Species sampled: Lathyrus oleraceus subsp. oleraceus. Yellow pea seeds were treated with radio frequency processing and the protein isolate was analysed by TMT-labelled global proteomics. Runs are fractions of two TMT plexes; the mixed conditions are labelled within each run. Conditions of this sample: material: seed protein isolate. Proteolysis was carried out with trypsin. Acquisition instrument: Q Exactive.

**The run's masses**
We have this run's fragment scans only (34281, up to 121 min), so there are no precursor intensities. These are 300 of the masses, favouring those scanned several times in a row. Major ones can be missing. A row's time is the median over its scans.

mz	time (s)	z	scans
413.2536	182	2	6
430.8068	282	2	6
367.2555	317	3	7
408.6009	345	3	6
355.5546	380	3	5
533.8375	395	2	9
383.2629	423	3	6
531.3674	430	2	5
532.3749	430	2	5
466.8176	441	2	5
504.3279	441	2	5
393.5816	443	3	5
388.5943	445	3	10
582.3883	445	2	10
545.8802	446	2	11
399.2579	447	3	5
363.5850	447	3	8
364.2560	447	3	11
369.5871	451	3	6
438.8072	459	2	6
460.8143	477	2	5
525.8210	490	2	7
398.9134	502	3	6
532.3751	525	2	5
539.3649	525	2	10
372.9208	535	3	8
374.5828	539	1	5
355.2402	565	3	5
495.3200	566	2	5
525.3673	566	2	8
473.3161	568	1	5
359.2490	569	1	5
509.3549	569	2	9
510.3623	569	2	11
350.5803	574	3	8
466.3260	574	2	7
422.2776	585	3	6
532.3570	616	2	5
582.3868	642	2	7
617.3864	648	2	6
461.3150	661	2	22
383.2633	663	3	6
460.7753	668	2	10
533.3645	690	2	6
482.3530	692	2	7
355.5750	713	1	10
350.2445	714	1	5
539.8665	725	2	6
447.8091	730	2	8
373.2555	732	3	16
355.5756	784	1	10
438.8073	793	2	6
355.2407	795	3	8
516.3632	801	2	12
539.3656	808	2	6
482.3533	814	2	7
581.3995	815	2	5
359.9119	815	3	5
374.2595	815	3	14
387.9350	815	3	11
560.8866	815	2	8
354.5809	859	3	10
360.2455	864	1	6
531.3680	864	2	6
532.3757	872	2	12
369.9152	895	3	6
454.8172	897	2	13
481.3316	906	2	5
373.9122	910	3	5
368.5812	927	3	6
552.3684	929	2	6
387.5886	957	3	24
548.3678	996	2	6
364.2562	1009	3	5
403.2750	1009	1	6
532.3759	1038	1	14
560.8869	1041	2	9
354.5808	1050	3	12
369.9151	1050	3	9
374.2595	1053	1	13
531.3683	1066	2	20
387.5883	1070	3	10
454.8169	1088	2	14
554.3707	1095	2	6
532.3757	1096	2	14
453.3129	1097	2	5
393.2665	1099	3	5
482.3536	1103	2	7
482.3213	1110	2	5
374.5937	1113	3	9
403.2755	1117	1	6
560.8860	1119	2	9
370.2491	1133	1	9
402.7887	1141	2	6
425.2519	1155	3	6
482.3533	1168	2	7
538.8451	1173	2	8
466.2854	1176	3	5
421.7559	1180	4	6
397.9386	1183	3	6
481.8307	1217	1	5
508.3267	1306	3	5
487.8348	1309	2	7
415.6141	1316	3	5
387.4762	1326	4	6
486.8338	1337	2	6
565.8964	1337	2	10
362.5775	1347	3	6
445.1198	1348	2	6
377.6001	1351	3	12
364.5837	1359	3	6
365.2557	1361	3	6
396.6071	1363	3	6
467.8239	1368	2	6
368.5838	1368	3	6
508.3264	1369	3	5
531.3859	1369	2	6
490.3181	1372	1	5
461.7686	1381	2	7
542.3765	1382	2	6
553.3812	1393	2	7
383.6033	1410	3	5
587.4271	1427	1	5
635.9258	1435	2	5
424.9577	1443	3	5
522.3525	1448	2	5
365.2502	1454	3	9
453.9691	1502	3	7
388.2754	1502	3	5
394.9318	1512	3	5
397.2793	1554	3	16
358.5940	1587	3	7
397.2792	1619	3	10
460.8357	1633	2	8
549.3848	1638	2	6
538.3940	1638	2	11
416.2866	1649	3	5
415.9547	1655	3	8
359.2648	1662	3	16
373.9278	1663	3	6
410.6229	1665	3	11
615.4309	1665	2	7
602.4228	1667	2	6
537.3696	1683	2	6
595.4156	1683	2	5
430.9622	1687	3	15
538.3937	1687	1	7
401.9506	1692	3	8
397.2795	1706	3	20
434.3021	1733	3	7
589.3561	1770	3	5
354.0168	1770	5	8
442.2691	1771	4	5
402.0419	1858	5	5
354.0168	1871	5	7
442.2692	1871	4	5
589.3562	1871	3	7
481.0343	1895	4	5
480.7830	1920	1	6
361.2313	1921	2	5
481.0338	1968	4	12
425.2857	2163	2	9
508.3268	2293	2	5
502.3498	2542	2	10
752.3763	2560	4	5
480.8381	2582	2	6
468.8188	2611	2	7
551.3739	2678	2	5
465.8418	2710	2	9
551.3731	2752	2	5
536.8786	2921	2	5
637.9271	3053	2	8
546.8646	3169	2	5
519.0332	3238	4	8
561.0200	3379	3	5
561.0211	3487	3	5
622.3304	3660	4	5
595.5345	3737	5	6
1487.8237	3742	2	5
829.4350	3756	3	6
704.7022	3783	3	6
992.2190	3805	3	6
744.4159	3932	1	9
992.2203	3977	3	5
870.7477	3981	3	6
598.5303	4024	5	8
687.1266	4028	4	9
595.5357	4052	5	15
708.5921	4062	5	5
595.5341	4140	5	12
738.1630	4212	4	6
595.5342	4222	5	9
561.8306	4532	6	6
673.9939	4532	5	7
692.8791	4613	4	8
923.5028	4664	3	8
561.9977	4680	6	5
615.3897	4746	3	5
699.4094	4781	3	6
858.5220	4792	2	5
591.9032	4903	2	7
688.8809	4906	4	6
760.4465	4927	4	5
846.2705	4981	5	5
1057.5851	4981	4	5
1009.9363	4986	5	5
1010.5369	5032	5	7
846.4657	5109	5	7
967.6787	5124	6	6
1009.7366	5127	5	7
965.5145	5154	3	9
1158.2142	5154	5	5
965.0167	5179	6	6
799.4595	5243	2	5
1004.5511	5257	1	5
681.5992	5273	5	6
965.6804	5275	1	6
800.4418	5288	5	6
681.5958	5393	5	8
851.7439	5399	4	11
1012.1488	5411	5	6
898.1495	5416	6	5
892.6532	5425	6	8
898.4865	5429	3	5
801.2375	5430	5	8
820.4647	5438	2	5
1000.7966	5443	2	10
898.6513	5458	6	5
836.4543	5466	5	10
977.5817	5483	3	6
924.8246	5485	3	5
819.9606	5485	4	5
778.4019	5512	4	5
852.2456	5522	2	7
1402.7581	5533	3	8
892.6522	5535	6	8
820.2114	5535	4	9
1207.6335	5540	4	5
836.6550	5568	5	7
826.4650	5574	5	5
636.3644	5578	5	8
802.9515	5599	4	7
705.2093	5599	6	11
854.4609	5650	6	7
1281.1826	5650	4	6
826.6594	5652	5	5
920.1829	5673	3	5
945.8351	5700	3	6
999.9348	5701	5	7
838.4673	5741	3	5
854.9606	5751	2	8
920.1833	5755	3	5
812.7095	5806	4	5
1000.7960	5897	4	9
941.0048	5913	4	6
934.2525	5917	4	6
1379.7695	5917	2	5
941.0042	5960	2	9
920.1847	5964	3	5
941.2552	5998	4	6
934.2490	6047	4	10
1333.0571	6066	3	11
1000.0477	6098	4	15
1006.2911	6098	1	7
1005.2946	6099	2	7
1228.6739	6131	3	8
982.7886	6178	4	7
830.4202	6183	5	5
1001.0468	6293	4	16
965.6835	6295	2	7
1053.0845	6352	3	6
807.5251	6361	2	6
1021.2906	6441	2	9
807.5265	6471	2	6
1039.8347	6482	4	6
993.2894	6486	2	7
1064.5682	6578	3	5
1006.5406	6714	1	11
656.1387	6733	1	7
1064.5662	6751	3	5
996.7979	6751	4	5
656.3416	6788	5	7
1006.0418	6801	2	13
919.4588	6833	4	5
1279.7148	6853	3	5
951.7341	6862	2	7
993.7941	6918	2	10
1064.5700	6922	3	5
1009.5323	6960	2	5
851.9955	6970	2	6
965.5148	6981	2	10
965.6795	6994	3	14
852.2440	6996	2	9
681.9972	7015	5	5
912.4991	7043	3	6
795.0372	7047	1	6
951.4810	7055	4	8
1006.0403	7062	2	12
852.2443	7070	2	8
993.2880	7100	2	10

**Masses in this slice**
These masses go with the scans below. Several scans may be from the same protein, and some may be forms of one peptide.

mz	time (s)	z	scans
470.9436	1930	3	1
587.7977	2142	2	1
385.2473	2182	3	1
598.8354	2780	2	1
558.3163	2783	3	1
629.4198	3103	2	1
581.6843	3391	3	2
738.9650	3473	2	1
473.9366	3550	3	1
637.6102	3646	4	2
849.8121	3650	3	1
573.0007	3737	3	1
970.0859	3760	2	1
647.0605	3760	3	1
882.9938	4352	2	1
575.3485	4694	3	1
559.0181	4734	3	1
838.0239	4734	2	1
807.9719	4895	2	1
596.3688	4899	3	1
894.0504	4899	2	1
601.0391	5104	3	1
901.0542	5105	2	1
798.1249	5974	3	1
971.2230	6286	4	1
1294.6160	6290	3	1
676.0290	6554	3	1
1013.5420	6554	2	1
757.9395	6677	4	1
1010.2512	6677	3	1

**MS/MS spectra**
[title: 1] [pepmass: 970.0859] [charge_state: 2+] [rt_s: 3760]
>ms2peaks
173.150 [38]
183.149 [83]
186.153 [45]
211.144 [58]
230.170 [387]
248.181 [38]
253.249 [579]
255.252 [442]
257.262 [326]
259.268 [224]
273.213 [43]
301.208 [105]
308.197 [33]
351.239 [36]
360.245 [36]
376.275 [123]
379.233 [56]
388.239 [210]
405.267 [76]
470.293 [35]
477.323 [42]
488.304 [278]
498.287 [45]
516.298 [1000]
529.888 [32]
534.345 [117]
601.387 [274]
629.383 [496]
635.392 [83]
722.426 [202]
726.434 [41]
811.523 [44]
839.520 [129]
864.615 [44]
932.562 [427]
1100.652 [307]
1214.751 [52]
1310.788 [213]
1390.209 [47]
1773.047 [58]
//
Labelled peaks: 376.275: y1 +K[TMT6plex] | 477.323: y2 +T | 534.345: y3 +G | 635.392: y4 +T | 722.426: y5 +S | 932.562: y7 +PI | 1100.652: y9 +PA | 1310.788: y11 +PL | 301.208: b1 +[TMT6plex]-A | 388.239: b2 +S | 516.298: b3 +Q | 629.383: b4 +I | 726.434: b5 +P | 839.520: b6 +L | 498.287: b3-H2O | 273.213: a1 | 360.245: a2 | 488.304: a3 | 601.387: a4 | 811.523: a6 | 183.149: int(IP-CO) | 211.144: int(IP) | 308.197: int(PLP) | 379.233: int(PLPA) | 230.170: whole tag
Peptide matches: {"[TMT6plex]-ASQIPLPAPISTGTK[TMT6plex]": 0.99}

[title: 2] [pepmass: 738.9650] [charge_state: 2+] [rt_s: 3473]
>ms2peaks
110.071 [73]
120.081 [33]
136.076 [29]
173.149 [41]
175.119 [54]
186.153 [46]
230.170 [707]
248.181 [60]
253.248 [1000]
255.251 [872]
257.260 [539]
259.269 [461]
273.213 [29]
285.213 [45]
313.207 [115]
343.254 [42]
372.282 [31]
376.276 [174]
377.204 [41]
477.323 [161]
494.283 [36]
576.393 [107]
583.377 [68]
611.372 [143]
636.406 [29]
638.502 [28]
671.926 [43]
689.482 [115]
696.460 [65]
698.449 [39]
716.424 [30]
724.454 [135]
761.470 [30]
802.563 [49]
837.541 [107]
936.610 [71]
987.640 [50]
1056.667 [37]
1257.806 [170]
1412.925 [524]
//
Labelled peaks: 376.276: y1 +K[TMT6plex] | 477.323: y2 +T | 576.393: y3 +V | 689.482: y4 +L | 802.563: y5 +I | 987.640: y7 +GQ | 377.204: b1 +[TMT6plex]-M[Oxidation] | 611.372: b4-CH4SO | 724.454: b5-CH4SO | 837.541: b6-CH4SO | 936.610: b7-CH4SO | 230.170: whole tag
Peptide matches: {"[TMT6plex]-M[Oxidation]LGQILVTK[TMT6plex]": 0.90}

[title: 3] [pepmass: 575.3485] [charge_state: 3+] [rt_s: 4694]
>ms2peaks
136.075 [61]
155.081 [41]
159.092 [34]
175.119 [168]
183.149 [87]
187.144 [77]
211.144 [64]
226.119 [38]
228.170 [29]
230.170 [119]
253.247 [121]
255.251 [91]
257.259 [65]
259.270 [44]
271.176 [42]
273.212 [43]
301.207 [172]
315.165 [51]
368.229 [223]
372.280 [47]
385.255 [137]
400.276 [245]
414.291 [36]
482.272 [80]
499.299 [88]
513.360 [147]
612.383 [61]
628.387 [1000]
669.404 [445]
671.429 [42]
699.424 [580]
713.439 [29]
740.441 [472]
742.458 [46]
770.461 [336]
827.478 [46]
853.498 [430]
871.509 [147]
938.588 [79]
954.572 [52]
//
Labelled peaks: 175.119: y1 +R | 385.255: y3 +PL | 499.299: y4 +N | 612.383: y5 +L | 669.404: y6 +G | 740.441: y7 +A | 954.572: y9 +TI | 301.207: b1 +[TMT6plex]-A | 400.276: b2 +V | 513.360: b3 +L | 628.387: b4 +D | 699.424: b5 +A | 770.461: b6 +A | 871.509: b7 +T | 271.176: y2-NH3 | 368.229: y3-NH3 | 482.272: y4-NH3 | 853.498: b7-H2O | 273.212: a1 | 372.280: a2 | 671.429: a5 | 183.149: int(PL-CO) | 211.144: int(PL) | 230.170: whole tag
Peptide matches: {"[TMT6plex]-AVLDAATIAGLNPLR": 0.99}

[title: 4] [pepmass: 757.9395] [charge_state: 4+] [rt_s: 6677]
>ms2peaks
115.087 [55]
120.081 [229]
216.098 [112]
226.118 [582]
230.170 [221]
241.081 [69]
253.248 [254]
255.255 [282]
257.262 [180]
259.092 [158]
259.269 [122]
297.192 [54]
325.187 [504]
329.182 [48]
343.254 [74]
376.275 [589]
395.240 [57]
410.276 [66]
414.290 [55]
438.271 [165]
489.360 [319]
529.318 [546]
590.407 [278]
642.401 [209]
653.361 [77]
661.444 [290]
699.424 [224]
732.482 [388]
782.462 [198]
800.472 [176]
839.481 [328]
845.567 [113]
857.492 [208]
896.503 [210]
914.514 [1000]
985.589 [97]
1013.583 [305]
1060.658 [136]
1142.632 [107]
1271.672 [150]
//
Labelled peaks: 376.275: y1 +K[TMT6plex] | 489.360: y2 +I | 590.407: y3 +T | 661.444: y4 +A | 732.482: y5 +A | 845.567: y6 +I | 1060.658: y8 +SQ | 343.254: b1 +[TMT6plex]-L | 414.290: b2 +A | 529.318: b3 +D | 642.401: b4 +I | 699.424: b5 +G | 800.472: b6 +T | 857.492: b7 +G | 914.514: b8 +G | 1013.583: b9 +V | 1142.632: b10 +E | 1271.672: b11 +E | 782.462: b6-H2O | 839.481: b7-H2O | 896.503: b8-H2O | 985.589: a9 | 216.098: int(SQ) | 226.118: int(PQ) | 241.081: int(EE-H2O) | 259.092: int(EE) | 325.187: int(PQV) | 329.182: int(ISQ) | 438.271: int(LPQV) | 653.361: int(PQVISQ) | 120.081: imm F | 230.170: whole tag
Peptide matches: {"[TMT6plex]-LADIGTGGVEEFLPQVISQIAATIK[TMT6plex]": 0.99}

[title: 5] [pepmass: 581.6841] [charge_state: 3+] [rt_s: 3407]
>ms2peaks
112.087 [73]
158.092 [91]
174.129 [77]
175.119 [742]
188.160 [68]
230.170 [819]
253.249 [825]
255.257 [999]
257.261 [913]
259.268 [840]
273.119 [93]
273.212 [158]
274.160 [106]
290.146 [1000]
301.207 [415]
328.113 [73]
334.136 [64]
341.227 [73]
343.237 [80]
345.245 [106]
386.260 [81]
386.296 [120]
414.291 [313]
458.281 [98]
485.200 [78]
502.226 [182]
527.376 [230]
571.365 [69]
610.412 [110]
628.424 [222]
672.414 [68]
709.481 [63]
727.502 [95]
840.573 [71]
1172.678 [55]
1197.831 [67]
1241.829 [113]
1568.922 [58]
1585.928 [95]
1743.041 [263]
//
Labelled peaks: 175.119: y1 +R | 290.146: y2 +D | 502.226: y4 +PD | 158.092: y1-NH3 | 273.119: y2-NH3 | 485.200: y4-NH3 | 328.113: int(PDD) | 112.087: imm R-NH3 | 230.170: whole tag
Peptide matches: {"[TMT6plex]-RRLDIK[TMT6plex]PDDR as its M+1 isotope": 0.20, "[TMT6plex]-EGVLSSRITVPSIR": 0.20, "[TMT6plex]-EGVLTSRVTVPSIR": 0.15}
More than one peptide fits the precursor and some of the fragments.

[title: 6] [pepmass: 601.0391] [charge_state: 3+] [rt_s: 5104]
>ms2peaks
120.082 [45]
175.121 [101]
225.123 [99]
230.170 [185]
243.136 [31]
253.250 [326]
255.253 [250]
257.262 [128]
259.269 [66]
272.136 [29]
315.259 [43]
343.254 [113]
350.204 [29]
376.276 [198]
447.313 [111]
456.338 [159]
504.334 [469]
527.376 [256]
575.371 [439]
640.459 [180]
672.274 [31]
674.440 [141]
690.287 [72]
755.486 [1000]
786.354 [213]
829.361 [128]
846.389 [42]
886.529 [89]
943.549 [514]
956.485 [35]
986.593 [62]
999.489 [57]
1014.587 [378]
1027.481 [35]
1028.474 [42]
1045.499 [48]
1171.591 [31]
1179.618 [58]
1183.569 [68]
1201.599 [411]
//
Labelled peaks: 376.276: y1 +K[TMT6plex] | 447.313: y2 +A | 504.334: y3 +G | 575.371: y4 +A | 674.440: y5 +V | 343.254: b1 +[TMT6plex]-L | 456.338: b2 +I | 527.376: b3 +A | 640.459: b4 +L | 755.486: b5 +D | 886.529: b6 +M | 943.549: b7 +G | 1014.587: b8 +A | 315.259: a1 | 986.593: a8 | 230.170: whole tag
Peptide matches: {"[TMT6plex]-LIALDMGALVAGAK[TMT6plex]": 0.99}

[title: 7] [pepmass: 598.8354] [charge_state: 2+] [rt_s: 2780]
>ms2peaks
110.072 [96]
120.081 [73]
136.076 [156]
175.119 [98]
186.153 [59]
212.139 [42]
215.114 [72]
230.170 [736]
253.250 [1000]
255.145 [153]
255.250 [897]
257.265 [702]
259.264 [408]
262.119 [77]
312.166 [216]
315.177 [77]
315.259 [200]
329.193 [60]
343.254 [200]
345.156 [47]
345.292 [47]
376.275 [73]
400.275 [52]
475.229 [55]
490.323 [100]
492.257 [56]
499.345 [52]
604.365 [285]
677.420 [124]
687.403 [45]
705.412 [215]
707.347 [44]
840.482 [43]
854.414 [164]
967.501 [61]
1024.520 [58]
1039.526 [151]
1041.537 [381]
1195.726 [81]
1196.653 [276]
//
Labelled peaks: 175.119: y1 +R | 329.193: y3 +GP | 492.257: y4 +Y | 707.347: y6 +NT | 854.414: y7 +F | 343.254: b1 +[TMT6plex]-I | 490.323: b2 +F | 604.365: b3 +N | 705.412: b4 +T | 255.145: y2-NH3 | 312.166: y3-NH3 | 475.229: y4-NH3 | 687.403: b4-H2O | 315.259: a1 | 677.420: a4 | 120.081: imm F | 136.076: imm Y | 230.170: whole tag
Peptide matches: {"[TMT6plex]-IFNTYGPR": 0.99}

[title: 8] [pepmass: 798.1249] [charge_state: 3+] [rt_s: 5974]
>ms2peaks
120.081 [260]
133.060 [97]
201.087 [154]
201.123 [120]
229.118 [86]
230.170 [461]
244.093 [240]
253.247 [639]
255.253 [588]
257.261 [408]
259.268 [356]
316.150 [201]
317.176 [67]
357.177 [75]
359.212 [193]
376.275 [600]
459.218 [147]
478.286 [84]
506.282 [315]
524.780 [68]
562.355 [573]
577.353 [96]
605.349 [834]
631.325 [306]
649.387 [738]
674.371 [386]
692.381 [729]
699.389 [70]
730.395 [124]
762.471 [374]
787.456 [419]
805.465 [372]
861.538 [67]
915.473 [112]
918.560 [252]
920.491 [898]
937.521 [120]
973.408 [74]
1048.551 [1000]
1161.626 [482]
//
Labelled peaks: 376.275: y1 +K[TMT6plex] | 562.355: y2 +W | 649.387: y3 +S | 762.471: y4 +L | 861.538: y5 +V | 918.560: y6 +G | 359.212: b1 +[TMT6plex]-E | 506.282: b2 +F | 605.349: b3 +V | 692.381: b4 +S | 805.465: b5 +L | 920.491: b6 +D | 1048.551: b7 +Q | 1161.626: b8 +L | 674.371: b4-H2O | 787.456: b5-H2O | 478.286: a2 | 577.353: a3 | 201.087: int(AE) | 201.123: int(SL) | 229.118: int(LD) | 244.093: int(DQ) | 316.150: int(SLD) | 357.177: int(LDQ) | 120.081: imm F | 230.170: whole tag
Peptide matches: {"[TMT6plex]-EFVSLDQLAELGVLSWK[TMT6plex]": 0.99}

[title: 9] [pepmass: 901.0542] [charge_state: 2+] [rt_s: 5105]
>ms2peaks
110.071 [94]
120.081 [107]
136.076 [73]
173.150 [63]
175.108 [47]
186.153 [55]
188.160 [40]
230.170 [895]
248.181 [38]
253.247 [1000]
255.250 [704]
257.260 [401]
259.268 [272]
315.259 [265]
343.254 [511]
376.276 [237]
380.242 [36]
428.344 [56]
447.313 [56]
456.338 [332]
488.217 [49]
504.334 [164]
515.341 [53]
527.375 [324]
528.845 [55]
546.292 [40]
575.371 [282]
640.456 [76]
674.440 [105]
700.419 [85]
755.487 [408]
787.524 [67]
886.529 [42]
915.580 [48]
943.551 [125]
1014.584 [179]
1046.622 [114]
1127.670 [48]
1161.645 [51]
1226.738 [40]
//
Same neutral mass as scan 6, in a different charge state and at about the same time. Shared peaks include that scan's b6, b7, b8, y1, y2, y3, y4 and y5.
Labelled peaks: 376.276: y1 +K[TMT6plex] | 447.313: y2 +A | 504.334: y3 +G | 575.371: y4 +A | 674.440: y5 +V | 787.524: y6 +L | 915.580: y8 +GA | 1046.622: y9 +M | 1161.645: y10 +D | 343.254: b1 +[TMT6plex]-L | 456.338: b2 +I | 527.375: b3 +A | 640.456: b4 +L | 755.487: b5 +D | 886.529: b6 +M | 943.551: b7 +G | 1014.584: b8 +A | 1127.670: b9 +L | 1226.738: b10 +V | 315.259: a1 | 428.344: a2 | 230.170: whole tag
Peptide matches: {"[TMT6plex]-LIALDMGALVAGAK[TMT6plex]": 0.99}

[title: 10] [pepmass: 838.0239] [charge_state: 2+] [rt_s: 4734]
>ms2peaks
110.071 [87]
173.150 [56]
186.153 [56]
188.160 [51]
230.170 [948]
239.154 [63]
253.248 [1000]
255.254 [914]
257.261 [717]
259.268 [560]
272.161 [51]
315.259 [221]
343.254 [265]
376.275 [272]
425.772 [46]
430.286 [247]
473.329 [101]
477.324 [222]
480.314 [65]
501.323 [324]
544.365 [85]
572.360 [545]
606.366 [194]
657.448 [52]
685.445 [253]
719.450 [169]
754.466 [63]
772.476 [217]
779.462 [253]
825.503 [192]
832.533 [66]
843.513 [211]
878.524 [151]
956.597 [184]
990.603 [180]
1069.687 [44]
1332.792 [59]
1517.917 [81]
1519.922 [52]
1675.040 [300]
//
Labelled peaks: 376.275: y1 +K[TMT6plex] | 477.324: y2 +T | 606.366: y3 +E | 719.450: y4 +I | 832.533: y5 +I | 990.603: y7 +SA | 1332.792: y11 | 343.254: b1 +[TMT6plex]-L | 430.286: b2 +S | 501.323: b3 +A | 572.360: b4 +A | 685.445: b5 +I | 772.476: b6 +S | 843.513: b7 +A | 956.597: b8 +I | 1069.687: b9 +I | 754.466: b6-H2O | 825.503: b7-H2O | 315.259: a1 | 473.329: a3 | 544.365: a4 | 657.448: a5 | 1675.040: parent | 272.161: int(AIS) | 230.170: whole tag
Peptide matches: {"[TMT6plex]-LSAAISAIIETK[TMT6plex]": 0.99}

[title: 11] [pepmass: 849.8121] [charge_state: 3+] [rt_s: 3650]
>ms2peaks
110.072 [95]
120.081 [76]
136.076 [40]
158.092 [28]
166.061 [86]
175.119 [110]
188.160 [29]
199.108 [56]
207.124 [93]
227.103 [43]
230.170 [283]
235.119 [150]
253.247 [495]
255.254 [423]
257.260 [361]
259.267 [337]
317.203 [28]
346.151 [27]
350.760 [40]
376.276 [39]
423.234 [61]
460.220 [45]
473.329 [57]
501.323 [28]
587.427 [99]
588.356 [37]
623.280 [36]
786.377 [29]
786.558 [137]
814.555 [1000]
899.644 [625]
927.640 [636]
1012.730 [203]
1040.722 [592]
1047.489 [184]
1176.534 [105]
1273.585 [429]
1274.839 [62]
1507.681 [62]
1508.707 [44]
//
Labelled peaks: 175.119: y1 +R | 423.234: y3 +TF | 786.377: y6 +YAE | 1047.489: y9 +GGF | 1176.534: y10 +E | 1273.585: y11 +P | 587.427: b1 +[TMT6plex]-K[TMT6plex] | 350.760: b2++ +L | 814.555: b3 +N | 927.640: b4 +L | 1040.722: b5 +L | 1274.839: b7 +PH | 158.092: y1-NH3 | 786.558: a3 | 899.644: a4 | 1012.730: a5 | 199.108: int(PE-CO) | 207.124: int(PH-CO) | 227.103: int(PE) | 235.119: int(PH) | 110.072: imm H | 120.081: imm F | 136.076: imm Y | 230.170: whole tag
Peptide matches: {"[TMT6plex]-K[TMT6plex]LNLLPHPEGGFYAETFR": 0.99}

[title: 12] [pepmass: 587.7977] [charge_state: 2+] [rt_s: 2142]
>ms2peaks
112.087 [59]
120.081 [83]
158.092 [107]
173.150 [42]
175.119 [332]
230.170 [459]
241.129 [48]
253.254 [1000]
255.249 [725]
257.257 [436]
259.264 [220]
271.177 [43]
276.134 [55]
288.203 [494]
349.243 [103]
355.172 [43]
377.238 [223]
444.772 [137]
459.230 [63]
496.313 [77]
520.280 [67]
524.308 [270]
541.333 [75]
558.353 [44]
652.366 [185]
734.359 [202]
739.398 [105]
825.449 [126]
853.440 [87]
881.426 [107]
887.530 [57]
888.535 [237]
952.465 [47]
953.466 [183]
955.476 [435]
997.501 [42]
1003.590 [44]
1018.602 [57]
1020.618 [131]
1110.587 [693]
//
Labelled peaks: 175.119: y1 +R | 377.238: b1 +[TMT6plex]-F | 524.308: b2 +F | 652.366: b3 +Q | 739.398: b4 +S | 853.440: b5 +N | 158.092: y1-NH3 | 459.230: y4-CH4SO | 734.359: y6-CH4SO | 349.243: a1 | 496.313: a2 | 825.449: a5 | 112.087: imm R-NH3 | 120.081: imm F | 230.170: whole tag
Peptide matches: {"[TMT6plex]-FFQSNM[Oxidation]R": 0.99}

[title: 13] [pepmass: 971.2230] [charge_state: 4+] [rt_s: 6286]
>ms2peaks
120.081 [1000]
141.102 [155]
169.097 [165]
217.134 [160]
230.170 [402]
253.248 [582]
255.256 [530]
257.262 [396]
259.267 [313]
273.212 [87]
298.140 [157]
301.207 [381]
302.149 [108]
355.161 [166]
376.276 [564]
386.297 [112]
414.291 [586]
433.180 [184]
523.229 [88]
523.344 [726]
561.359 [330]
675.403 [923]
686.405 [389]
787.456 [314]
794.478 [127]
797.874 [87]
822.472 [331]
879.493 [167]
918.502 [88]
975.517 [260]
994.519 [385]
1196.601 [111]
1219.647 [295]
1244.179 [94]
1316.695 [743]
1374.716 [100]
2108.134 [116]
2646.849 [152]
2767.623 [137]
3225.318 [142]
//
Labelled peaks: 376.276: y1 +K[TMT6plex] | 523.344: y2 +F | 686.405: y3 +Y | 787.456: y4 +T | 918.502: y5 +M | 975.517: y6 +G | 1219.647: y8 +PF | 1316.695: y9 +P | 301.207: b1 +[TMT6plex]-A | 414.291: b2 +I | 561.359: b3 +F | 675.403: b4 +N | 822.472: b5 +F | 879.493: b6 +G | 994.519: b7 +D | 273.212: a1 | 386.297: a2 | 794.478: a5 | 141.102: int(PA-CO) | 169.097: int(PA) | 298.140: int(PAE) | 302.149: int(PFG) | 355.161: int(PAEG) | 120.081: imm F | 230.170: whole tag
Peptide matches: {"[TMT6plex]-AIFNFGDSNSDTGGFFSAFPAEGPPFGMTYFK[TMT6plex]": 0.90}

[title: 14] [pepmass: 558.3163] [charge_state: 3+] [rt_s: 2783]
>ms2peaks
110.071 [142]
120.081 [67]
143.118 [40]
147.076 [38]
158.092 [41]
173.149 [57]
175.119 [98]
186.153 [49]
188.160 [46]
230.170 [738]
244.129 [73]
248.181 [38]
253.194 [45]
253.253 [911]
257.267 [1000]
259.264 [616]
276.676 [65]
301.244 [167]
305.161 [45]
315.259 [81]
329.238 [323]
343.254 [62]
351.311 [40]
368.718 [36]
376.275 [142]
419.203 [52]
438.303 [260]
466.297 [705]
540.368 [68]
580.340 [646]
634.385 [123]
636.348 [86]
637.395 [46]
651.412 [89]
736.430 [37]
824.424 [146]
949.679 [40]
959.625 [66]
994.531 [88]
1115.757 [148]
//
Labelled peaks: 175.119: y1 +R | 636.348: y5 | 824.424: y7 +ST | 994.531: y9 +GI | 329.238: b1 +[TMT6plex]-V | 466.297: b2 +H | 580.340: b3 +N | 736.430: b5 +VG | 368.718: b5++ | 158.092: y1-NH3 | 305.161: y2-NH3 | 419.203: y3-NH3 | 301.244: a1 | 438.303: a2 | 110.071: imm H | 120.081: imm F | 230.170: whole tag
Peptide matches: {"[TMT6plex]-VHNVGISTSLNFR": 0.99}

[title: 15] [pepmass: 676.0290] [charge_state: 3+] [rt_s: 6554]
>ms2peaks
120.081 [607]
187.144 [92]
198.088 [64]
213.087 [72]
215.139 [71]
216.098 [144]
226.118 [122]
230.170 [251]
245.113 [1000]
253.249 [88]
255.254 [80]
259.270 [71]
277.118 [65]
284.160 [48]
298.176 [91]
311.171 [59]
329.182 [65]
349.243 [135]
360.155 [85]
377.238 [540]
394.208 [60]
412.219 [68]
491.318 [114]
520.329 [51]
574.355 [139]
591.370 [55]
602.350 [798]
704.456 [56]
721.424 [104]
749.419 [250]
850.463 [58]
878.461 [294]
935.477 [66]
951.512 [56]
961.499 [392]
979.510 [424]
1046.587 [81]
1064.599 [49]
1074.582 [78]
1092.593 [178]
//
Labelled peaks: 245.113: y2 +PE | 377.238: b1 +[TMT6plex]-F | 602.350: b3 +PQ | 749.419: b4 +F | 878.461: b5 +E | 979.510: b6 +T | 1092.593: b7 +L | 961.499: b6-H2O | 1074.582: b7-H2O | 349.243: a1 | 574.355: a3 | 721.424: a4 | 850.463: a5 | 951.512: a6 | 1064.599: a7 | 187.144: int(TL-CO) | 198.088: int(NT-H2O) | 215.139: int(TL) | 216.098: int(NT) | 226.118: int(PQ) | 277.118: int(FE) | 311.171: int(INT-H2O) | 329.182: int(INT) | 120.081: imm F | 230.170: whole tag
Peptide matches: {"[TMT6plex]-FPQFETLINTLTFPE": 0.99}

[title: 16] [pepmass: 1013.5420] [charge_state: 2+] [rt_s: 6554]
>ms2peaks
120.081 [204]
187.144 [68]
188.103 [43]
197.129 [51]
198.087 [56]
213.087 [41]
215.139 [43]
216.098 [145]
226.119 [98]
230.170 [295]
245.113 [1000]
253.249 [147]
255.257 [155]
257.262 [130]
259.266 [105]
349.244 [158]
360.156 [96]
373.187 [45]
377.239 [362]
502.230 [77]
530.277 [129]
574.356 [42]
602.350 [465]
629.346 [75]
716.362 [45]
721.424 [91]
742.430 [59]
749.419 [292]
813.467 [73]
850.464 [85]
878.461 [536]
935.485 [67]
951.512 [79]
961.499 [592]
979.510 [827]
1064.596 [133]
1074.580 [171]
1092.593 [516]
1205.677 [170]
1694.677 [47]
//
Same neutral mass as scan 15, at another charge and at about the same time. The peaks in common include that scan's b1, b3, b4, b5, b6, b7 and y2.
Labelled peaks: 245.113: y2 +PE | 377.239: b1 +[TMT6plex]-F | 602.350: b3 +PQ | 749.419: b4 +F | 878.461: b5 +E | 979.510: b6 +T | 1092.593: b7 +L | 1205.677: b8 +I | 961.499: b6-H2O | 1074.580: b7-H2O | 349.244: a1 | 574.356: a3 | 721.424: a4 | 850.464: a5 | 951.512: a6 | 1064.596: a7 | 187.144: int(TL-CO) | 188.103: int(NT-CO) | 197.129: int(TL-H2O) | 198.087: int(NT-H2O) | 215.139: int(TL) | 216.098: int(NT) | 226.119: int(PQ) | 373.187: int(PQF) | 502.230: int(PQFE) | 716.362: int(PQFETL) | 120.081: imm F | 230.170: whole tag
Peptide matches: {"[TMT6plex]-FPQFETLINTLTFPE": 0.99}

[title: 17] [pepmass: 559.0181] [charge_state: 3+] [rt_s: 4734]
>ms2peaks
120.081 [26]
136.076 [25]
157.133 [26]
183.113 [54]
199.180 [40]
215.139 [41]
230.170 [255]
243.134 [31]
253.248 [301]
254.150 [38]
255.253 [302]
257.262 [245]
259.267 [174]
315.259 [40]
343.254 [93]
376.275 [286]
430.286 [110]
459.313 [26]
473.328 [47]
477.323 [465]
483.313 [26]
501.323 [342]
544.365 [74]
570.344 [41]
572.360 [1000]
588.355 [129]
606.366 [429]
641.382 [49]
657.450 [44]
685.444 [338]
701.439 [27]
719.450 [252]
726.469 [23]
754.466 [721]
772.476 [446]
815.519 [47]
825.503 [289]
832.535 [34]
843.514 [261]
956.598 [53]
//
The same neutral mass as scan 10, at another charge and at about the same time. The peaks in common include scan 10's b6, b7, b8, y1, y2, y3, y4 and y5.
Labelled peaks: 376.275: y1 +K[TMT6plex] | 477.323: y2 +T | 606.366: y3 +E | 719.450: y4 +I | 832.535: y5 +I | 343.254: b1 +[TMT6plex]-L | 430.286: b2 +S | 501.323: b3 +A | 572.360: b4 +A | 685.444: b5 +I | 772.476: b6 +S | 843.514: b7 +A | 956.598: b8 +I | 459.313: y2-H2O | 588.355: y3-H2O | 701.439: y4-H2O | 483.313: b3-H2O | 754.466: b6-H2O | 825.503: b7-H2O | 315.259: a1 | 473.328: a3 | 544.365: a4 | 657.450: a5 | 815.519: a7 | 215.139: int(IE-CO) | 243.134: int(IE) | 230.170: whole tag
Peptide matches: {"[TMT6plex]-LSAAISAIIETK[TMT6plex]": 0.99}

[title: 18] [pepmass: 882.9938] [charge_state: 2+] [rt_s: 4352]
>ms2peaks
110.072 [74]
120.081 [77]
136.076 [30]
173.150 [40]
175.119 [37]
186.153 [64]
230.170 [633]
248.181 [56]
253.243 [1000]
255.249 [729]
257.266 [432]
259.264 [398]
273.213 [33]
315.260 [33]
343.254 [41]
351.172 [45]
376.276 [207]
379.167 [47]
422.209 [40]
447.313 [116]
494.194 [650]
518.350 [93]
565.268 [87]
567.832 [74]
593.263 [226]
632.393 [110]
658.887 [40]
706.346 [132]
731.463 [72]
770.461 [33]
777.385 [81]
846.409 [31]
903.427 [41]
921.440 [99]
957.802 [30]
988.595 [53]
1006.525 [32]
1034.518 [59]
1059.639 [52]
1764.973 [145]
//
Labelled peaks: 376.276: y1 +K[+229.1629] | 447.313: y2 +A | 518.350: y3 +A | 632.393: y4 +N | 731.463: y5 +V | 988.595: y8 +SGI | 1059.639: y9 +A | 379.167: b1 +[+229.1629]-C[+45.9877] | 494.194: b2 +D | 593.263: b3 +V | 706.346: b4 +I | 777.385: b5 +A | 921.440: b7 +SG | 1034.518: b8 +I | 846.409: b6-H2O | 903.427: b7-H2O | 351.172: a1 | 565.268: a3 | 1006.525: a8 | 1764.973: parent | 230.170: whole tag
Peptide matches: {"[+229.1629]-C[+45.9877]DVIASGIVNAAK[+229.1629]": 0.90}

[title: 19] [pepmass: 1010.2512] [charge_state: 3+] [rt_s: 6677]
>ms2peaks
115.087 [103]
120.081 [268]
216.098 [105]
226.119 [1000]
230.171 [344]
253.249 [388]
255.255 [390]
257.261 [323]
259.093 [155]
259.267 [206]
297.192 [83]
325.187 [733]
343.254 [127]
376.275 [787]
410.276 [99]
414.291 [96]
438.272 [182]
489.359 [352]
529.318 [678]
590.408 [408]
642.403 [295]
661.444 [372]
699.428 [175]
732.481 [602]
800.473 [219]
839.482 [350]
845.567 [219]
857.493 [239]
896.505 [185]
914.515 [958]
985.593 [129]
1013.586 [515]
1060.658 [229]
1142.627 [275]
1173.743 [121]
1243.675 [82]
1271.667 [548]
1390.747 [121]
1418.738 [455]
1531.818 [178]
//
Same neutral mass as scan 4, at another charge and at about the same time. Shared peaks include that scan's b11, y1, y2, y3, y4, y5, y6 and y8.
Labelled peaks: 376.275: y1 +K[TMT6plex] | 489.359: y2 +I | 590.408: y3 +T | 661.444: y4 +A | 732.481: y5 +A | 845.567: y6 +I | 1060.658: y8 +SQ | 1173.743: y9 +I | 343.254: b1 +[TMT6plex]-L | 414.291: b2 +A | 529.318: b3 +D | 642.403: b4 +I | 699.428: b5 +G | 800.473: b6 +T | 857.493: b7 +G | 914.515: b8 +G | 1013.586: b9 +V | 1142.627: b10 +E | 1271.667: b11 +E | 1418.738: b12 +F | 1531.818: b13 +L | 839.482: b7-H2O | 896.505: b8-H2O | 985.593: a9 | 1243.675: a11 | 1390.747: a12 | 216.098: int(SQ) | 226.119: int(PQ) | 259.093: int(EE) | 325.187: int(PQV) | 438.272: int(LPQV) | 120.081: imm F | 230.171: whole tag
Peptide matches: {"[TMT6plex]-LADIGTGGVEEFLPQVISQIAATIK[TMT6plex]": 0.99}

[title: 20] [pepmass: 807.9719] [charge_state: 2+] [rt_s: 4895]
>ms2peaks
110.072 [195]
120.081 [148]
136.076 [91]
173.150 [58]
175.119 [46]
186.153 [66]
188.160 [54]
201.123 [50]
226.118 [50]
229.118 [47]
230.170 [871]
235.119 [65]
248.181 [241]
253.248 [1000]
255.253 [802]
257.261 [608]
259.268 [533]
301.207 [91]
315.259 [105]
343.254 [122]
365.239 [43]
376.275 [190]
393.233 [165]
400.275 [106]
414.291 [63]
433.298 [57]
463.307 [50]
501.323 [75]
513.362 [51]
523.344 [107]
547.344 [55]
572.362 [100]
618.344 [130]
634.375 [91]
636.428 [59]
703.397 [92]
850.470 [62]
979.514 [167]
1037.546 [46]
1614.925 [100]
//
Labelled peaks: 376.275: y1 +K[TMT6plex] | 523.344: y2 +F | 636.428: y3 +I | 343.254: b1 +[TMT6plex]-I | 400.275: b2 +G | 501.323: b3 +T | 572.362: b4 +A | 703.397: b5 +M | 850.470: b6 +F | 979.514: b7 +E | 315.259: a1 | 1614.925: parent | 120.081: imm F | 230.170: whole tag
Peptide matches: {"[TMT6plex]-IGTAMFEIFK[TMT6plex]": 0.99}

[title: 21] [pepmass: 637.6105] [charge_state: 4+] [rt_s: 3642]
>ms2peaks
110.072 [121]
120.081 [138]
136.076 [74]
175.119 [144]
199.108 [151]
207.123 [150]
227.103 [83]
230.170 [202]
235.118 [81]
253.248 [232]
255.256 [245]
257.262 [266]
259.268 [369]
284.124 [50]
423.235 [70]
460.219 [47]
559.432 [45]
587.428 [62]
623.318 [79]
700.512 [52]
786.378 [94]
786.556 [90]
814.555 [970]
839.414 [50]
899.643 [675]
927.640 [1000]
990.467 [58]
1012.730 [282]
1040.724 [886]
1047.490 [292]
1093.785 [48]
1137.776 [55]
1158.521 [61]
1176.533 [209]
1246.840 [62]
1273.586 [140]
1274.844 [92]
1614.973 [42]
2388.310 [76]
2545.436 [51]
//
Same neutral mass as scan 11, in a different charge state and at about the same time. Shared peaks include that scan's b5, b7, y1, y3, y6, y9, y10 and y11.
Labelled peaks: 175.119: y1 +R | 423.235: y3 +TF | 623.318: y5 +AE | 786.378: y6 +Y | 990.467: y8 +GF | 1047.490: y9 +G | 1176.533: y10 +E | 1273.586: y11 +P | 587.428: b1 +[TMT6plex]-K[TMT6plex] | 700.512: b2 +L | 814.555: b3 +N | 927.640: b4 +L | 1040.724: b5 +L | 1137.776: b6 +P | 1274.844: b7 +H | 1614.973: b11 | 1158.521: y10-H2O | 559.432: a1 | 786.556: a3 | 899.643: a4 | 1012.730: a5 | 1246.840: a7 | 199.108: int(PE-CO) | 207.123: int(PH-CO) | 227.103: int(PE) | 235.118: int(PH) | 284.124: int(PEG) | 110.072: imm H | 120.081: imm F | 136.076: imm Y | 230.170: whole tag
Peptide matches: {"[TMT6plex]-K[TMT6plex]LNLLPHPEGGFYAETFR": 0.99}

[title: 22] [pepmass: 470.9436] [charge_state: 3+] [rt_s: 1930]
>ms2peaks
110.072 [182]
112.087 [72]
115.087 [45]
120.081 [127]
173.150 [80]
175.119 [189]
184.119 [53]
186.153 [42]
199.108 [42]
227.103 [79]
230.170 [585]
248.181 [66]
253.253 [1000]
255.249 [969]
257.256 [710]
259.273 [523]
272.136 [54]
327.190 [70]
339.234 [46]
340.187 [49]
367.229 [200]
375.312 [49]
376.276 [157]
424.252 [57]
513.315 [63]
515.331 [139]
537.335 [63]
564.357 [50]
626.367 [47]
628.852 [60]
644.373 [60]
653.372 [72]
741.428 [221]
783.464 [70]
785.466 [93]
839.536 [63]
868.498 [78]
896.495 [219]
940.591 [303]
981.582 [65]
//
Labelled peaks: 175.119: y1 +R | 515.331: y4 +LLN | 644.373: y5 +E | 741.428: y6 +P | 367.229: b1 +[TMT6plex]-H | 184.119: b1++ | 896.495: b5 | 272.136: y2-NH3 | 626.367: y5-H2O | 653.372: b3-NH3 | 327.190: b3-NH3++ | 339.234: a1 | 868.498: a5 | 340.187: int(PEL) | 110.072: imm H | 112.087: imm R-NH3 | 120.081: imm F | 230.170: whole tag
Peptide matches: {"[TMT6plex]-HFRPELLNR": 0.99}

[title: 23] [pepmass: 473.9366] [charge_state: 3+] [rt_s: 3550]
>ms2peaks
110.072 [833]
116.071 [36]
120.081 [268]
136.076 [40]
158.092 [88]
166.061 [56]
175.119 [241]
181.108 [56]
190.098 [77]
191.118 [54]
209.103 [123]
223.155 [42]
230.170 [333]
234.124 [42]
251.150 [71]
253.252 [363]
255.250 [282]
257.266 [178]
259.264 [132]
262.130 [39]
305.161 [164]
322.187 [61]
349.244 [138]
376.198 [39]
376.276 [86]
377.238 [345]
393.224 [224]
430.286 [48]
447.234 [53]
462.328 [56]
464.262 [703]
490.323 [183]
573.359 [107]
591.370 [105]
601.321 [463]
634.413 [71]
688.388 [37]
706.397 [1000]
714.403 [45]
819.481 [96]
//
Labelled peaks: 175.119: y1 +R | 322.187: y2 +F | 393.224: y3 +A | 464.262: y4 +A | 601.321: y5 +H | 714.403: y6 +L | 377.238: b1 +[TMT6plex]-F | 490.323: b2 +L | 591.370: b3 +T | 706.397: b4 +D | 819.481: b5 +L | 158.092: y1-NH3 | 305.161: y2-NH3 | 376.198: y3-NH3 | 447.234: y4-NH3 | 573.359: b3-H2O | 688.388: b4-H2O | 349.244: a1 | 462.328: a2 | 181.108: int(HA-CO) | 209.103: int(HA) | 223.155: int(LH-CO) | 251.150: int(LH) | 110.072: imm H | 120.081: imm F | 230.170: whole tag
Peptide matches: {"[TMT6plex]-FLTDLHAAFR": 0.99}

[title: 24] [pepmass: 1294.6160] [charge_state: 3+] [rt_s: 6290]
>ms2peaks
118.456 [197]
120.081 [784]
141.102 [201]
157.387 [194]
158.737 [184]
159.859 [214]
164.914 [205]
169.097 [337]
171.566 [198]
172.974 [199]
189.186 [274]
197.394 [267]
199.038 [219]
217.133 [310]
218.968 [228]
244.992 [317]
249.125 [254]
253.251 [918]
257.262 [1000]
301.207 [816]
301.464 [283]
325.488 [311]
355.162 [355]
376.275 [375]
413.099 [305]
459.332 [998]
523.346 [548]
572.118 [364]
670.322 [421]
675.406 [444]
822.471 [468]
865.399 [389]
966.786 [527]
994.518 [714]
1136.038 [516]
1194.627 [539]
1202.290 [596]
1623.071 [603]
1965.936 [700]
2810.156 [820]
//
The same neutral mass as scan 13, at another charge and at about the same time. Shared peaks include that scan's b1, b4, b5, b7, y1 and y2.
Labelled peaks: 376.275: y1 +K[TMT6plex] | 523.346: y2 +F | 301.207: b1 +[TMT6plex]-A | 675.406: b4 +IFN | 822.471: b5 +F | 994.518: b7 +GD | 355.162: int(PAEG) | 120.081: imm F
Peptide matches: {"[TMT6plex]-AIFNFGDSNSDTGGFFSAFPAEGPPFGMTYFK[TMT6plex]": 0.60}

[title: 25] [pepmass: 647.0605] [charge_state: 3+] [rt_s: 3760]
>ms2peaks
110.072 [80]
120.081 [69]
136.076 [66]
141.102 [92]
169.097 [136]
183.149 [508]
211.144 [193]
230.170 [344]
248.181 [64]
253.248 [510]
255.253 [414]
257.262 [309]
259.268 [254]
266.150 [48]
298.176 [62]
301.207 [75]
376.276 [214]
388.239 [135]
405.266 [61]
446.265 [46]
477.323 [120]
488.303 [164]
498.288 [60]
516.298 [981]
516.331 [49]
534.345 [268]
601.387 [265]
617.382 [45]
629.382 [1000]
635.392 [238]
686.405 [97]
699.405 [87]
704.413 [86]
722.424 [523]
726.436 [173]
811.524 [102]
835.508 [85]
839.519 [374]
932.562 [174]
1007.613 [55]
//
Same neutral mass as scan 1, in a different charge state and at about the same time. Shared peaks include that scan's b5, b6, y1, y2, y3, y4, y5 and y7.
Labelled peaks: 376.276: y1 +K[TMT6plex] | 477.323: y2 +T | 534.345: y3 +G | 635.392: y4 +T | 722.424: y5 +S | 835.508: y6 +I | 932.562: y7 +P | 301.207: b1 +[TMT6plex]-A | 388.239: b2 +S | 516.298: b3 +Q | 629.382: b4 +I | 726.436: b5 +P | 839.519: b6 +L | 1007.613: b8 +PA | 516.331: y3-H2O | 617.382: y4-H2O | 704.413: y5-H2O | 498.288: b3-H2O | 488.303: a3 | 601.387: a4 | 811.524: a6 | 141.102: int(PA-CO) | 169.097: int(PA) | 183.149: int(IP-CO) | 211.144: int(IP) | 266.150: int(PAP) | 298.176: int(PIS) | 230.170: whole tag
Peptide matches: {"[TMT6plex]-ASQIPLPAPISTGTK[TMT6plex]": 0.99}

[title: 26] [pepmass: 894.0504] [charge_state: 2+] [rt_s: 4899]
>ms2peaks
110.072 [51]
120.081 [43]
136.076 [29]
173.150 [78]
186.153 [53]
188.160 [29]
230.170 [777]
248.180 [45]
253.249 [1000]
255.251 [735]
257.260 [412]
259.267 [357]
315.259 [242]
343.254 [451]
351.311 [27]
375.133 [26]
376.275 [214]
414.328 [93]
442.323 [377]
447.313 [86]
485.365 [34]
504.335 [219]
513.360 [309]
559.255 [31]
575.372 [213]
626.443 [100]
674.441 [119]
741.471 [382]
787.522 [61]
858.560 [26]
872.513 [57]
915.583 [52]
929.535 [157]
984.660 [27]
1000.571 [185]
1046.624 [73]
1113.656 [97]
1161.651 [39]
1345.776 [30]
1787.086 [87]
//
Labelled peaks: 376.275: y1 +K[TMT6plex] | 447.313: y2 +A | 504.335: y3 +G | 575.372: y4 +A | 674.441: y5 +V | 787.522: y6 +L | 858.560: y7 +A | 915.583: y8 +G | 1046.624: y9 +M | 1161.651: y10 +D | 1345.776: y12 +AL | 343.254: b1 +[TMT6plex]-L | 442.323: b2 +V | 513.360: b3 +A | 626.443: b4 +L | 741.471: b5 +D | 872.513: b6 +M | 929.535: b7 +G | 1000.571: b8 +A | 1113.656: b9 +L | 315.259: a1 | 414.328: a2 | 485.365: a3 | 1787.086: parent | 375.133: int(DMGA) | 230.170: whole tag
Peptide matches: {"[TMT6plex]-LVALDMGALVAGAK[TMT6plex]": 0.99}

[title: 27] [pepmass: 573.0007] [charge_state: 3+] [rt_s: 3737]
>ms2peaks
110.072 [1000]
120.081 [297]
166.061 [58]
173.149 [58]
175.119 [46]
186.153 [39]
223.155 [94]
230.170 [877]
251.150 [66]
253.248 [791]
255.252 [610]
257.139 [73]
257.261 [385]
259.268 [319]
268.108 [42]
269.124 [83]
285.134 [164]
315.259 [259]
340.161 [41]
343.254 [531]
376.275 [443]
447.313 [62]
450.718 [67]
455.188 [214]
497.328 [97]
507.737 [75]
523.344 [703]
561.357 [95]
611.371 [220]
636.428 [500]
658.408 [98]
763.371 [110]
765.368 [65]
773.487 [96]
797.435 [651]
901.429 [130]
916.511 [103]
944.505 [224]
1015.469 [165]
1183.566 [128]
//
Labelled peaks: 376.275: y1 +K[TMT6plex] | 523.344: y2 +F | 636.428: y3 +L | 773.487: y4 +H | 343.254: b1 +[TMT6plex]-L | 497.328: b3 +PG | 611.371: b4 +N | 797.435: b6 +AD | 944.505: b7 +F | 315.259: a1 | 916.511: a7 | 223.155: int(HL-CO) | 251.150: int(HL) | 257.139: int(FH-CO) | 269.124: int(PGN) | 285.134: int(FH) | 340.161: int(PGNA) | 455.188: int(PGNAD) | 110.072: imm H | 120.081: imm F | 230.170: whole tag
Peptide matches: {"[TMT6plex]-LPGNADFHLFK[TMT6plex]": 0.99}

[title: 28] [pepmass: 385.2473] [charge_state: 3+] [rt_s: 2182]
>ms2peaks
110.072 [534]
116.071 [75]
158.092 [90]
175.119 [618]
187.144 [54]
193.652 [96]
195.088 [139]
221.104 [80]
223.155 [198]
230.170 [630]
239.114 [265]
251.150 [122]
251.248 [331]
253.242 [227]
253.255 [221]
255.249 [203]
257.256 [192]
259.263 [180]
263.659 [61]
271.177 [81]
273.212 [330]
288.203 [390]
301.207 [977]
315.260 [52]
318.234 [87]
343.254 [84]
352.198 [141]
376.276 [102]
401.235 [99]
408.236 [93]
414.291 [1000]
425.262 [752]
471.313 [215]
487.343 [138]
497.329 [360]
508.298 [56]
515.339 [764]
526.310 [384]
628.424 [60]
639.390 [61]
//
Labelled peaks: 175.119: y1 +R | 288.203: y2 +I | 425.262: y3 +H | 526.310: y4 +T | 263.659: y4++ | 639.390: y5 +L | 301.207: b1 +[TMT6plex]-A | 414.291: b2 +I | 515.339: b3 +T | 628.424: b4 +L | 158.092: y1-NH3 | 271.177: y2-NH3 | 408.236: y3-NH3 | 508.298: y4-H2O | 497.329: b3-H2O | 273.212: a1 | 487.343: a3 | 221.104: int(TH-H2O) | 223.155: int(HI-CO) | 239.114: int(TH) | 251.150: int(HI) | 352.198: int(LTH) | 110.072: imm H | 230.170: whole tag
Peptide matches: {"[TMT6plex]-AITLTHIR": 0.99}

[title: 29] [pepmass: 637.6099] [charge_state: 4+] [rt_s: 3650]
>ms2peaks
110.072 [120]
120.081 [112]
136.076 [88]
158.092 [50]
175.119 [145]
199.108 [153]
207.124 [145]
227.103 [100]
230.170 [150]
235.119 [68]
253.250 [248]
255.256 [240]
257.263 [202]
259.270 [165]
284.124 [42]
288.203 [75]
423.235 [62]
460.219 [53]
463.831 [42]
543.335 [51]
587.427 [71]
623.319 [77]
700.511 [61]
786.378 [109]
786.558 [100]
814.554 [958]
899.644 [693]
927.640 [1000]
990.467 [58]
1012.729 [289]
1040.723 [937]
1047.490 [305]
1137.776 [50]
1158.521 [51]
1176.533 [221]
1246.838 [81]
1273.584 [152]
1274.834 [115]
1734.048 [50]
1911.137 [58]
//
The same precursor as scan 21 and at about the same time. Recurring here: that scan's y1, y3, y5, y6, y8, y9, y10 and y11.
Labelled peaks: 175.119: y1 +R | 423.235: y3 +TF | 623.319: y5 +AE | 786.378: y6 +Y | 990.467: y8 +GF | 1047.490: y9 +G | 1176.533: y10 +E | 1273.584: y11 +P | 587.427: b1 +[TMT6plex]-K[TMT6plex] | 700.511: b2 +L | 814.554: b3 +N | 927.640: b4 +L | 1040.723: b5 +L | 1137.776: b6 +P | 1274.834: b7 +H | 158.092: y1-NH3 | 1158.521: y10-H2O | 786.558: a3 | 899.644: a4 | 1012.729: a5 | 1246.838: a7 | 199.108: int(PE-CO) | 207.124: int(PH-CO) | 227.103: int(PE) | 235.119: int(PH) | 284.124: int(PEG) | 110.072: imm H | 120.081: imm F | 136.076: imm Y | 230.170: whole tag
Peptide matches: {"[TMT6plex]-K[TMT6plex]LNLLPHPEGGFYAETFR": 0.99}

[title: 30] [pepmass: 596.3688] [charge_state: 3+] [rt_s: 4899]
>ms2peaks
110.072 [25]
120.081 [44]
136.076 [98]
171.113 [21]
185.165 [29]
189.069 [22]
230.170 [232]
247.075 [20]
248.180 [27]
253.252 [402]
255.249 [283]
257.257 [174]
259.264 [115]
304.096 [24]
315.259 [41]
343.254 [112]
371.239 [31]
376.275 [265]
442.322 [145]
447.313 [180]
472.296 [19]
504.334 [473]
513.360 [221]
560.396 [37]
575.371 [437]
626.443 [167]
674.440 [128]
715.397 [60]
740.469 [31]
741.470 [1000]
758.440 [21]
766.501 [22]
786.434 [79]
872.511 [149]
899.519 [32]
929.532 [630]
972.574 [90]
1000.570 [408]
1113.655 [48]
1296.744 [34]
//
Same neutral mass as scan 26, at another charge and at about the same time. The peaks in common include that scan's b7, b8, b9, y1, y2, y3, y4 and y5.
Labelled peaks: 376.275: y1 +K[TMT6plex] | 447.313: y2 +A | 504.334: y3 +G | 575.371: y4 +A | 674.440: y5 +V | 343.254: b1 +[TMT6plex]-L | 442.322: b2 +V | 513.360: b3 +A | 626.443: b4 +L | 741.470: b5 +D | 872.511: b6 +M | 929.532: b7 +G | 1000.570: b8 +A | 1113.655: b9 +L | 315.259: a1 | 972.574: a8 | 171.113: int(VA) | 189.069: int(MG) | 247.075: int(DM) | 304.096: int(DMG) | 230.170: whole tag
Peptide matches: {"[TMT6plex]-LVALDMGALVAGAK[TMT6plex]": 0.99}

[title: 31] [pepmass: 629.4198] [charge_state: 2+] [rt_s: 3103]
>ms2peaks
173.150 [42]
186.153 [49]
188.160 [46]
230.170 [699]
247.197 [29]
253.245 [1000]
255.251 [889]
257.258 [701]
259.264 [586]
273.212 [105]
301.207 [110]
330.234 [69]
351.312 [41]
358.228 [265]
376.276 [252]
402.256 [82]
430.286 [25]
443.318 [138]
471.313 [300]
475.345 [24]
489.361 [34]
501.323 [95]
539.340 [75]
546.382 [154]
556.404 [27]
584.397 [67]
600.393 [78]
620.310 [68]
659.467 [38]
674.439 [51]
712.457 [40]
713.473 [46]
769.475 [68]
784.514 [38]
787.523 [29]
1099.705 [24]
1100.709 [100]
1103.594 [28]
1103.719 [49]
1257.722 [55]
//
Labelled peaks: 376.276: y1 +K[TMT6plex] | 489.361: y2 +I | 546.382: y3 +G | 674.439: y4 +Q | 787.523: y5 +I | 301.207: b1 +[TMT6plex]-A | 358.228: b2 +G | 471.313: b3 +L | 584.397: b4 +I | 712.457: b5 +Q | 769.475: b6 +G | 273.212: a1 | 330.234: a2 | 443.318: a3 | 556.404: a4 | 230.170: whole tag
Peptide matches: {"[TMT6plex]-AGLIQGIK[TMT6plex]": 0.99}

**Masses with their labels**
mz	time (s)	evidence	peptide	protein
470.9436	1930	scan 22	[TMT6plex]-HFRPELLNR	Chaperone protein ClpB1 (A0A9D4XD03)
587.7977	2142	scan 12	[TMT6plex]-FFQSNM[Oxidation]R	UDP-glucuronate decarboxylase (A0A9D4X711)
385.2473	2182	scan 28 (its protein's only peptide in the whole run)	[TMT6plex]-AITLTHIR	Phosphatidic acid phosphatase type 2/haloperoxidase domain-containing protein (A0A9D5A7M2) (rests on one peptide)
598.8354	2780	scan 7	[TMT6plex]-IFNTYGPR	UDP-glucuronate decarboxylase (A0A9D4X711)
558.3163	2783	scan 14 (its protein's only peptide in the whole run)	[TMT6plex]-VHNVGISTSLNFR	Monocopper oxidase-like protein sku5 (A0A9D4XCA5) (rests on one peptide)
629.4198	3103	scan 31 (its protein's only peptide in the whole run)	[TMT6plex]-AGLIQGIK[TMT6plex]	Polygalacturonase (A0A9D4WBC8) (rests on one peptide)
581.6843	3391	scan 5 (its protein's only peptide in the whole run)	[TMT6plex]-RRLDIK[TMT6plex]PDDR as its M+1 isotope (only a guess)	Uncharacterized protein (A0A9D5BHU0), if the peptide is right (rests on one peptide)
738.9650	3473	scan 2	[TMT6plex]-M[Oxidation]LGQILVTK[TMT6plex]	Succinate--CoA ligase [ADP-forming] subunit beta, mitochondrial (A0A9D4W4K5)
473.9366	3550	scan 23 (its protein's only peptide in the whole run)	[TMT6plex]-FLTDLHAAFR	Translin (A0A9D4XS91) (rests on one peptide)
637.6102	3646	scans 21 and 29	[TMT6plex]-K[TMT6plex]LNLLPHPEGGFYAETFR	DUF985 domain-containing protein (A0A9D4X603)
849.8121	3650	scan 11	[TMT6plex]-K[TMT6plex]LNLLPHPEGGFYAETFR	DUF985 domain-containing protein (A0A9D4X603)
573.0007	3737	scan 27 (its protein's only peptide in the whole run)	[TMT6plex]-LPGNADFHLFK[TMT6plex]	eIF4Eiso (rests on one peptide)
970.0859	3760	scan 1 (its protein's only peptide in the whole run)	[TMT6plex]-ASQIPLPAPISTGTK[TMT6plex]	Calcyclin-binding protein (A0A9D4ZX73) (rests on one peptide)
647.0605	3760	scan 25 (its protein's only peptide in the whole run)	[TMT6plex]-ASQIPLPAPISTGTK[TMT6plex]	Calcyclin-binding protein (A0A9D4ZX73) (rests on one peptide)
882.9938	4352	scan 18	[+229.1629]-C[+45.9877]DVIASGIVNAAK[+229.1629]	Succinate--CoA ligase [ADP-forming] subunit beta, mitochondrial (A0A9D4W4K5)
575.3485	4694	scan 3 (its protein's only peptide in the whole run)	[TMT6plex]-AVLDAATIAGLNPLR	Ig-like domain-containing protein (A0A9D4VYB9) (rests on one peptide)
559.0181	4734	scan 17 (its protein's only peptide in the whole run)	[TMT6plex]-LSAAISAIIETK[TMT6plex]	Phenylpyruvate tautomerase (A0A9D5A2T7) (rests on one peptide)
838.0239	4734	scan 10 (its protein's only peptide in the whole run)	[TMT6plex]-LSAAISAIIETK[TMT6plex]	Phenylpyruvate tautomerase (A0A9D5A2T7) (rests on one peptide)
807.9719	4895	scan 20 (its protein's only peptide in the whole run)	[TMT6plex]-IGTAMFEIFK[TMT6plex]	Succinate--CoA ligase [ADP-forming] subunit alpha, mitochondrial (A0A9D5BK66) (rests on one peptide)
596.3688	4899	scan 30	[TMT6plex]-LVALDMGALVAGAK[TMT6plex]	Chaperone protein ClpB1 (A0A9D4XD03)
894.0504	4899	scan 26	[TMT6plex]-LVALDMGALVAGAK[TMT6plex]	Chaperone protein ClpB1 (A0A9D4XD03)
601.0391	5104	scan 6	[TMT6plex]-LIALDMGALVAGAK[TMT6plex]	a variant or close relative of Chaperone protein ClpB1 (A0A9D4XD03)
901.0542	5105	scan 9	[TMT6plex]-LIALDMGALVAGAK[TMT6plex]	a variant or close relative of Chaperone protein ClpB1 (A0A9D4XD03)
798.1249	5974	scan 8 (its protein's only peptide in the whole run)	[TMT6plex]-EFVSLDQLAELGVLSWK[TMT6plex]	Acireductone dioxygenase (A0A9D4WFT0) (rests on one peptide)
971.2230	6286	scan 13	[TMT6plex]-AIFNFGDSNSDTGGFFSAFPAEGPPFGMTYFK[TMT6plex]	Uncharacterized protein (A0A9D5AVW8)
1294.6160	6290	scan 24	[TMT6plex]-AIFNFGDSNSDTGGFFSAFPAEGPPFGMTYFK[TMT6plex] (uncertain)	Uncharacterized protein (A0A9D5AVW8), if the peptide is right
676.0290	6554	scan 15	[TMT6plex]-FPQFETLINTLTFPE	DUF985 domain-containing protein (A0A9D4X603)
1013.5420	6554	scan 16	[TMT6plex]-FPQFETLINTLTFPE	DUF985 domain-containing protein (A0A9D4X603)
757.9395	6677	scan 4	[TMT6plex]-LADIGTGGVEEFLPQVISQIAATIK[TMT6plex]	Uncharacterized protein (A0A9D5AVW8)
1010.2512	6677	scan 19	[TMT6plex]-LADIGTGGVEEFLPQVISQIAATIK[TMT6plex]	Uncharacterized protein (A0A9D5AVW8)

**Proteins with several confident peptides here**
- Scans 2 and 18: 2 peptides of Succinate--CoA ligase [ADP-forming] subunit beta, mitochondrial (KIW84_061735, A0A9D4W4K5). These scans cover residues 111-119 and 360-372 of its 421 residues.
- Scans 4, 13 and 19: 2 peptides of Uncharacterized protein (KIW84_030195, A0A9D5AVW8). These scans cover residues 31-62 and 176-200 of its 379 residues. Scan 24 may belong here too.
- Scans 6, 9, 22, 26 and 30: 3 peptides of Chaperone protein ClpB1 (KIW84_041583, A0A9D4XD03) or of its close relatives.
- Scans 7 and 12: 2 peptides of UDP-glucuronate decarboxylase (KIW84_057832, A0A9D4X711). These scans cover residues 28-34 and 203-210 of its 346 residues.
- Scans 11, 15, 16, 21 and 29: 2 peptides of DUF985 domain-containing protein (KIW84_040664, A0A9D4X603). These scans cover residues 11-28 and 175-189 of its 189 residues.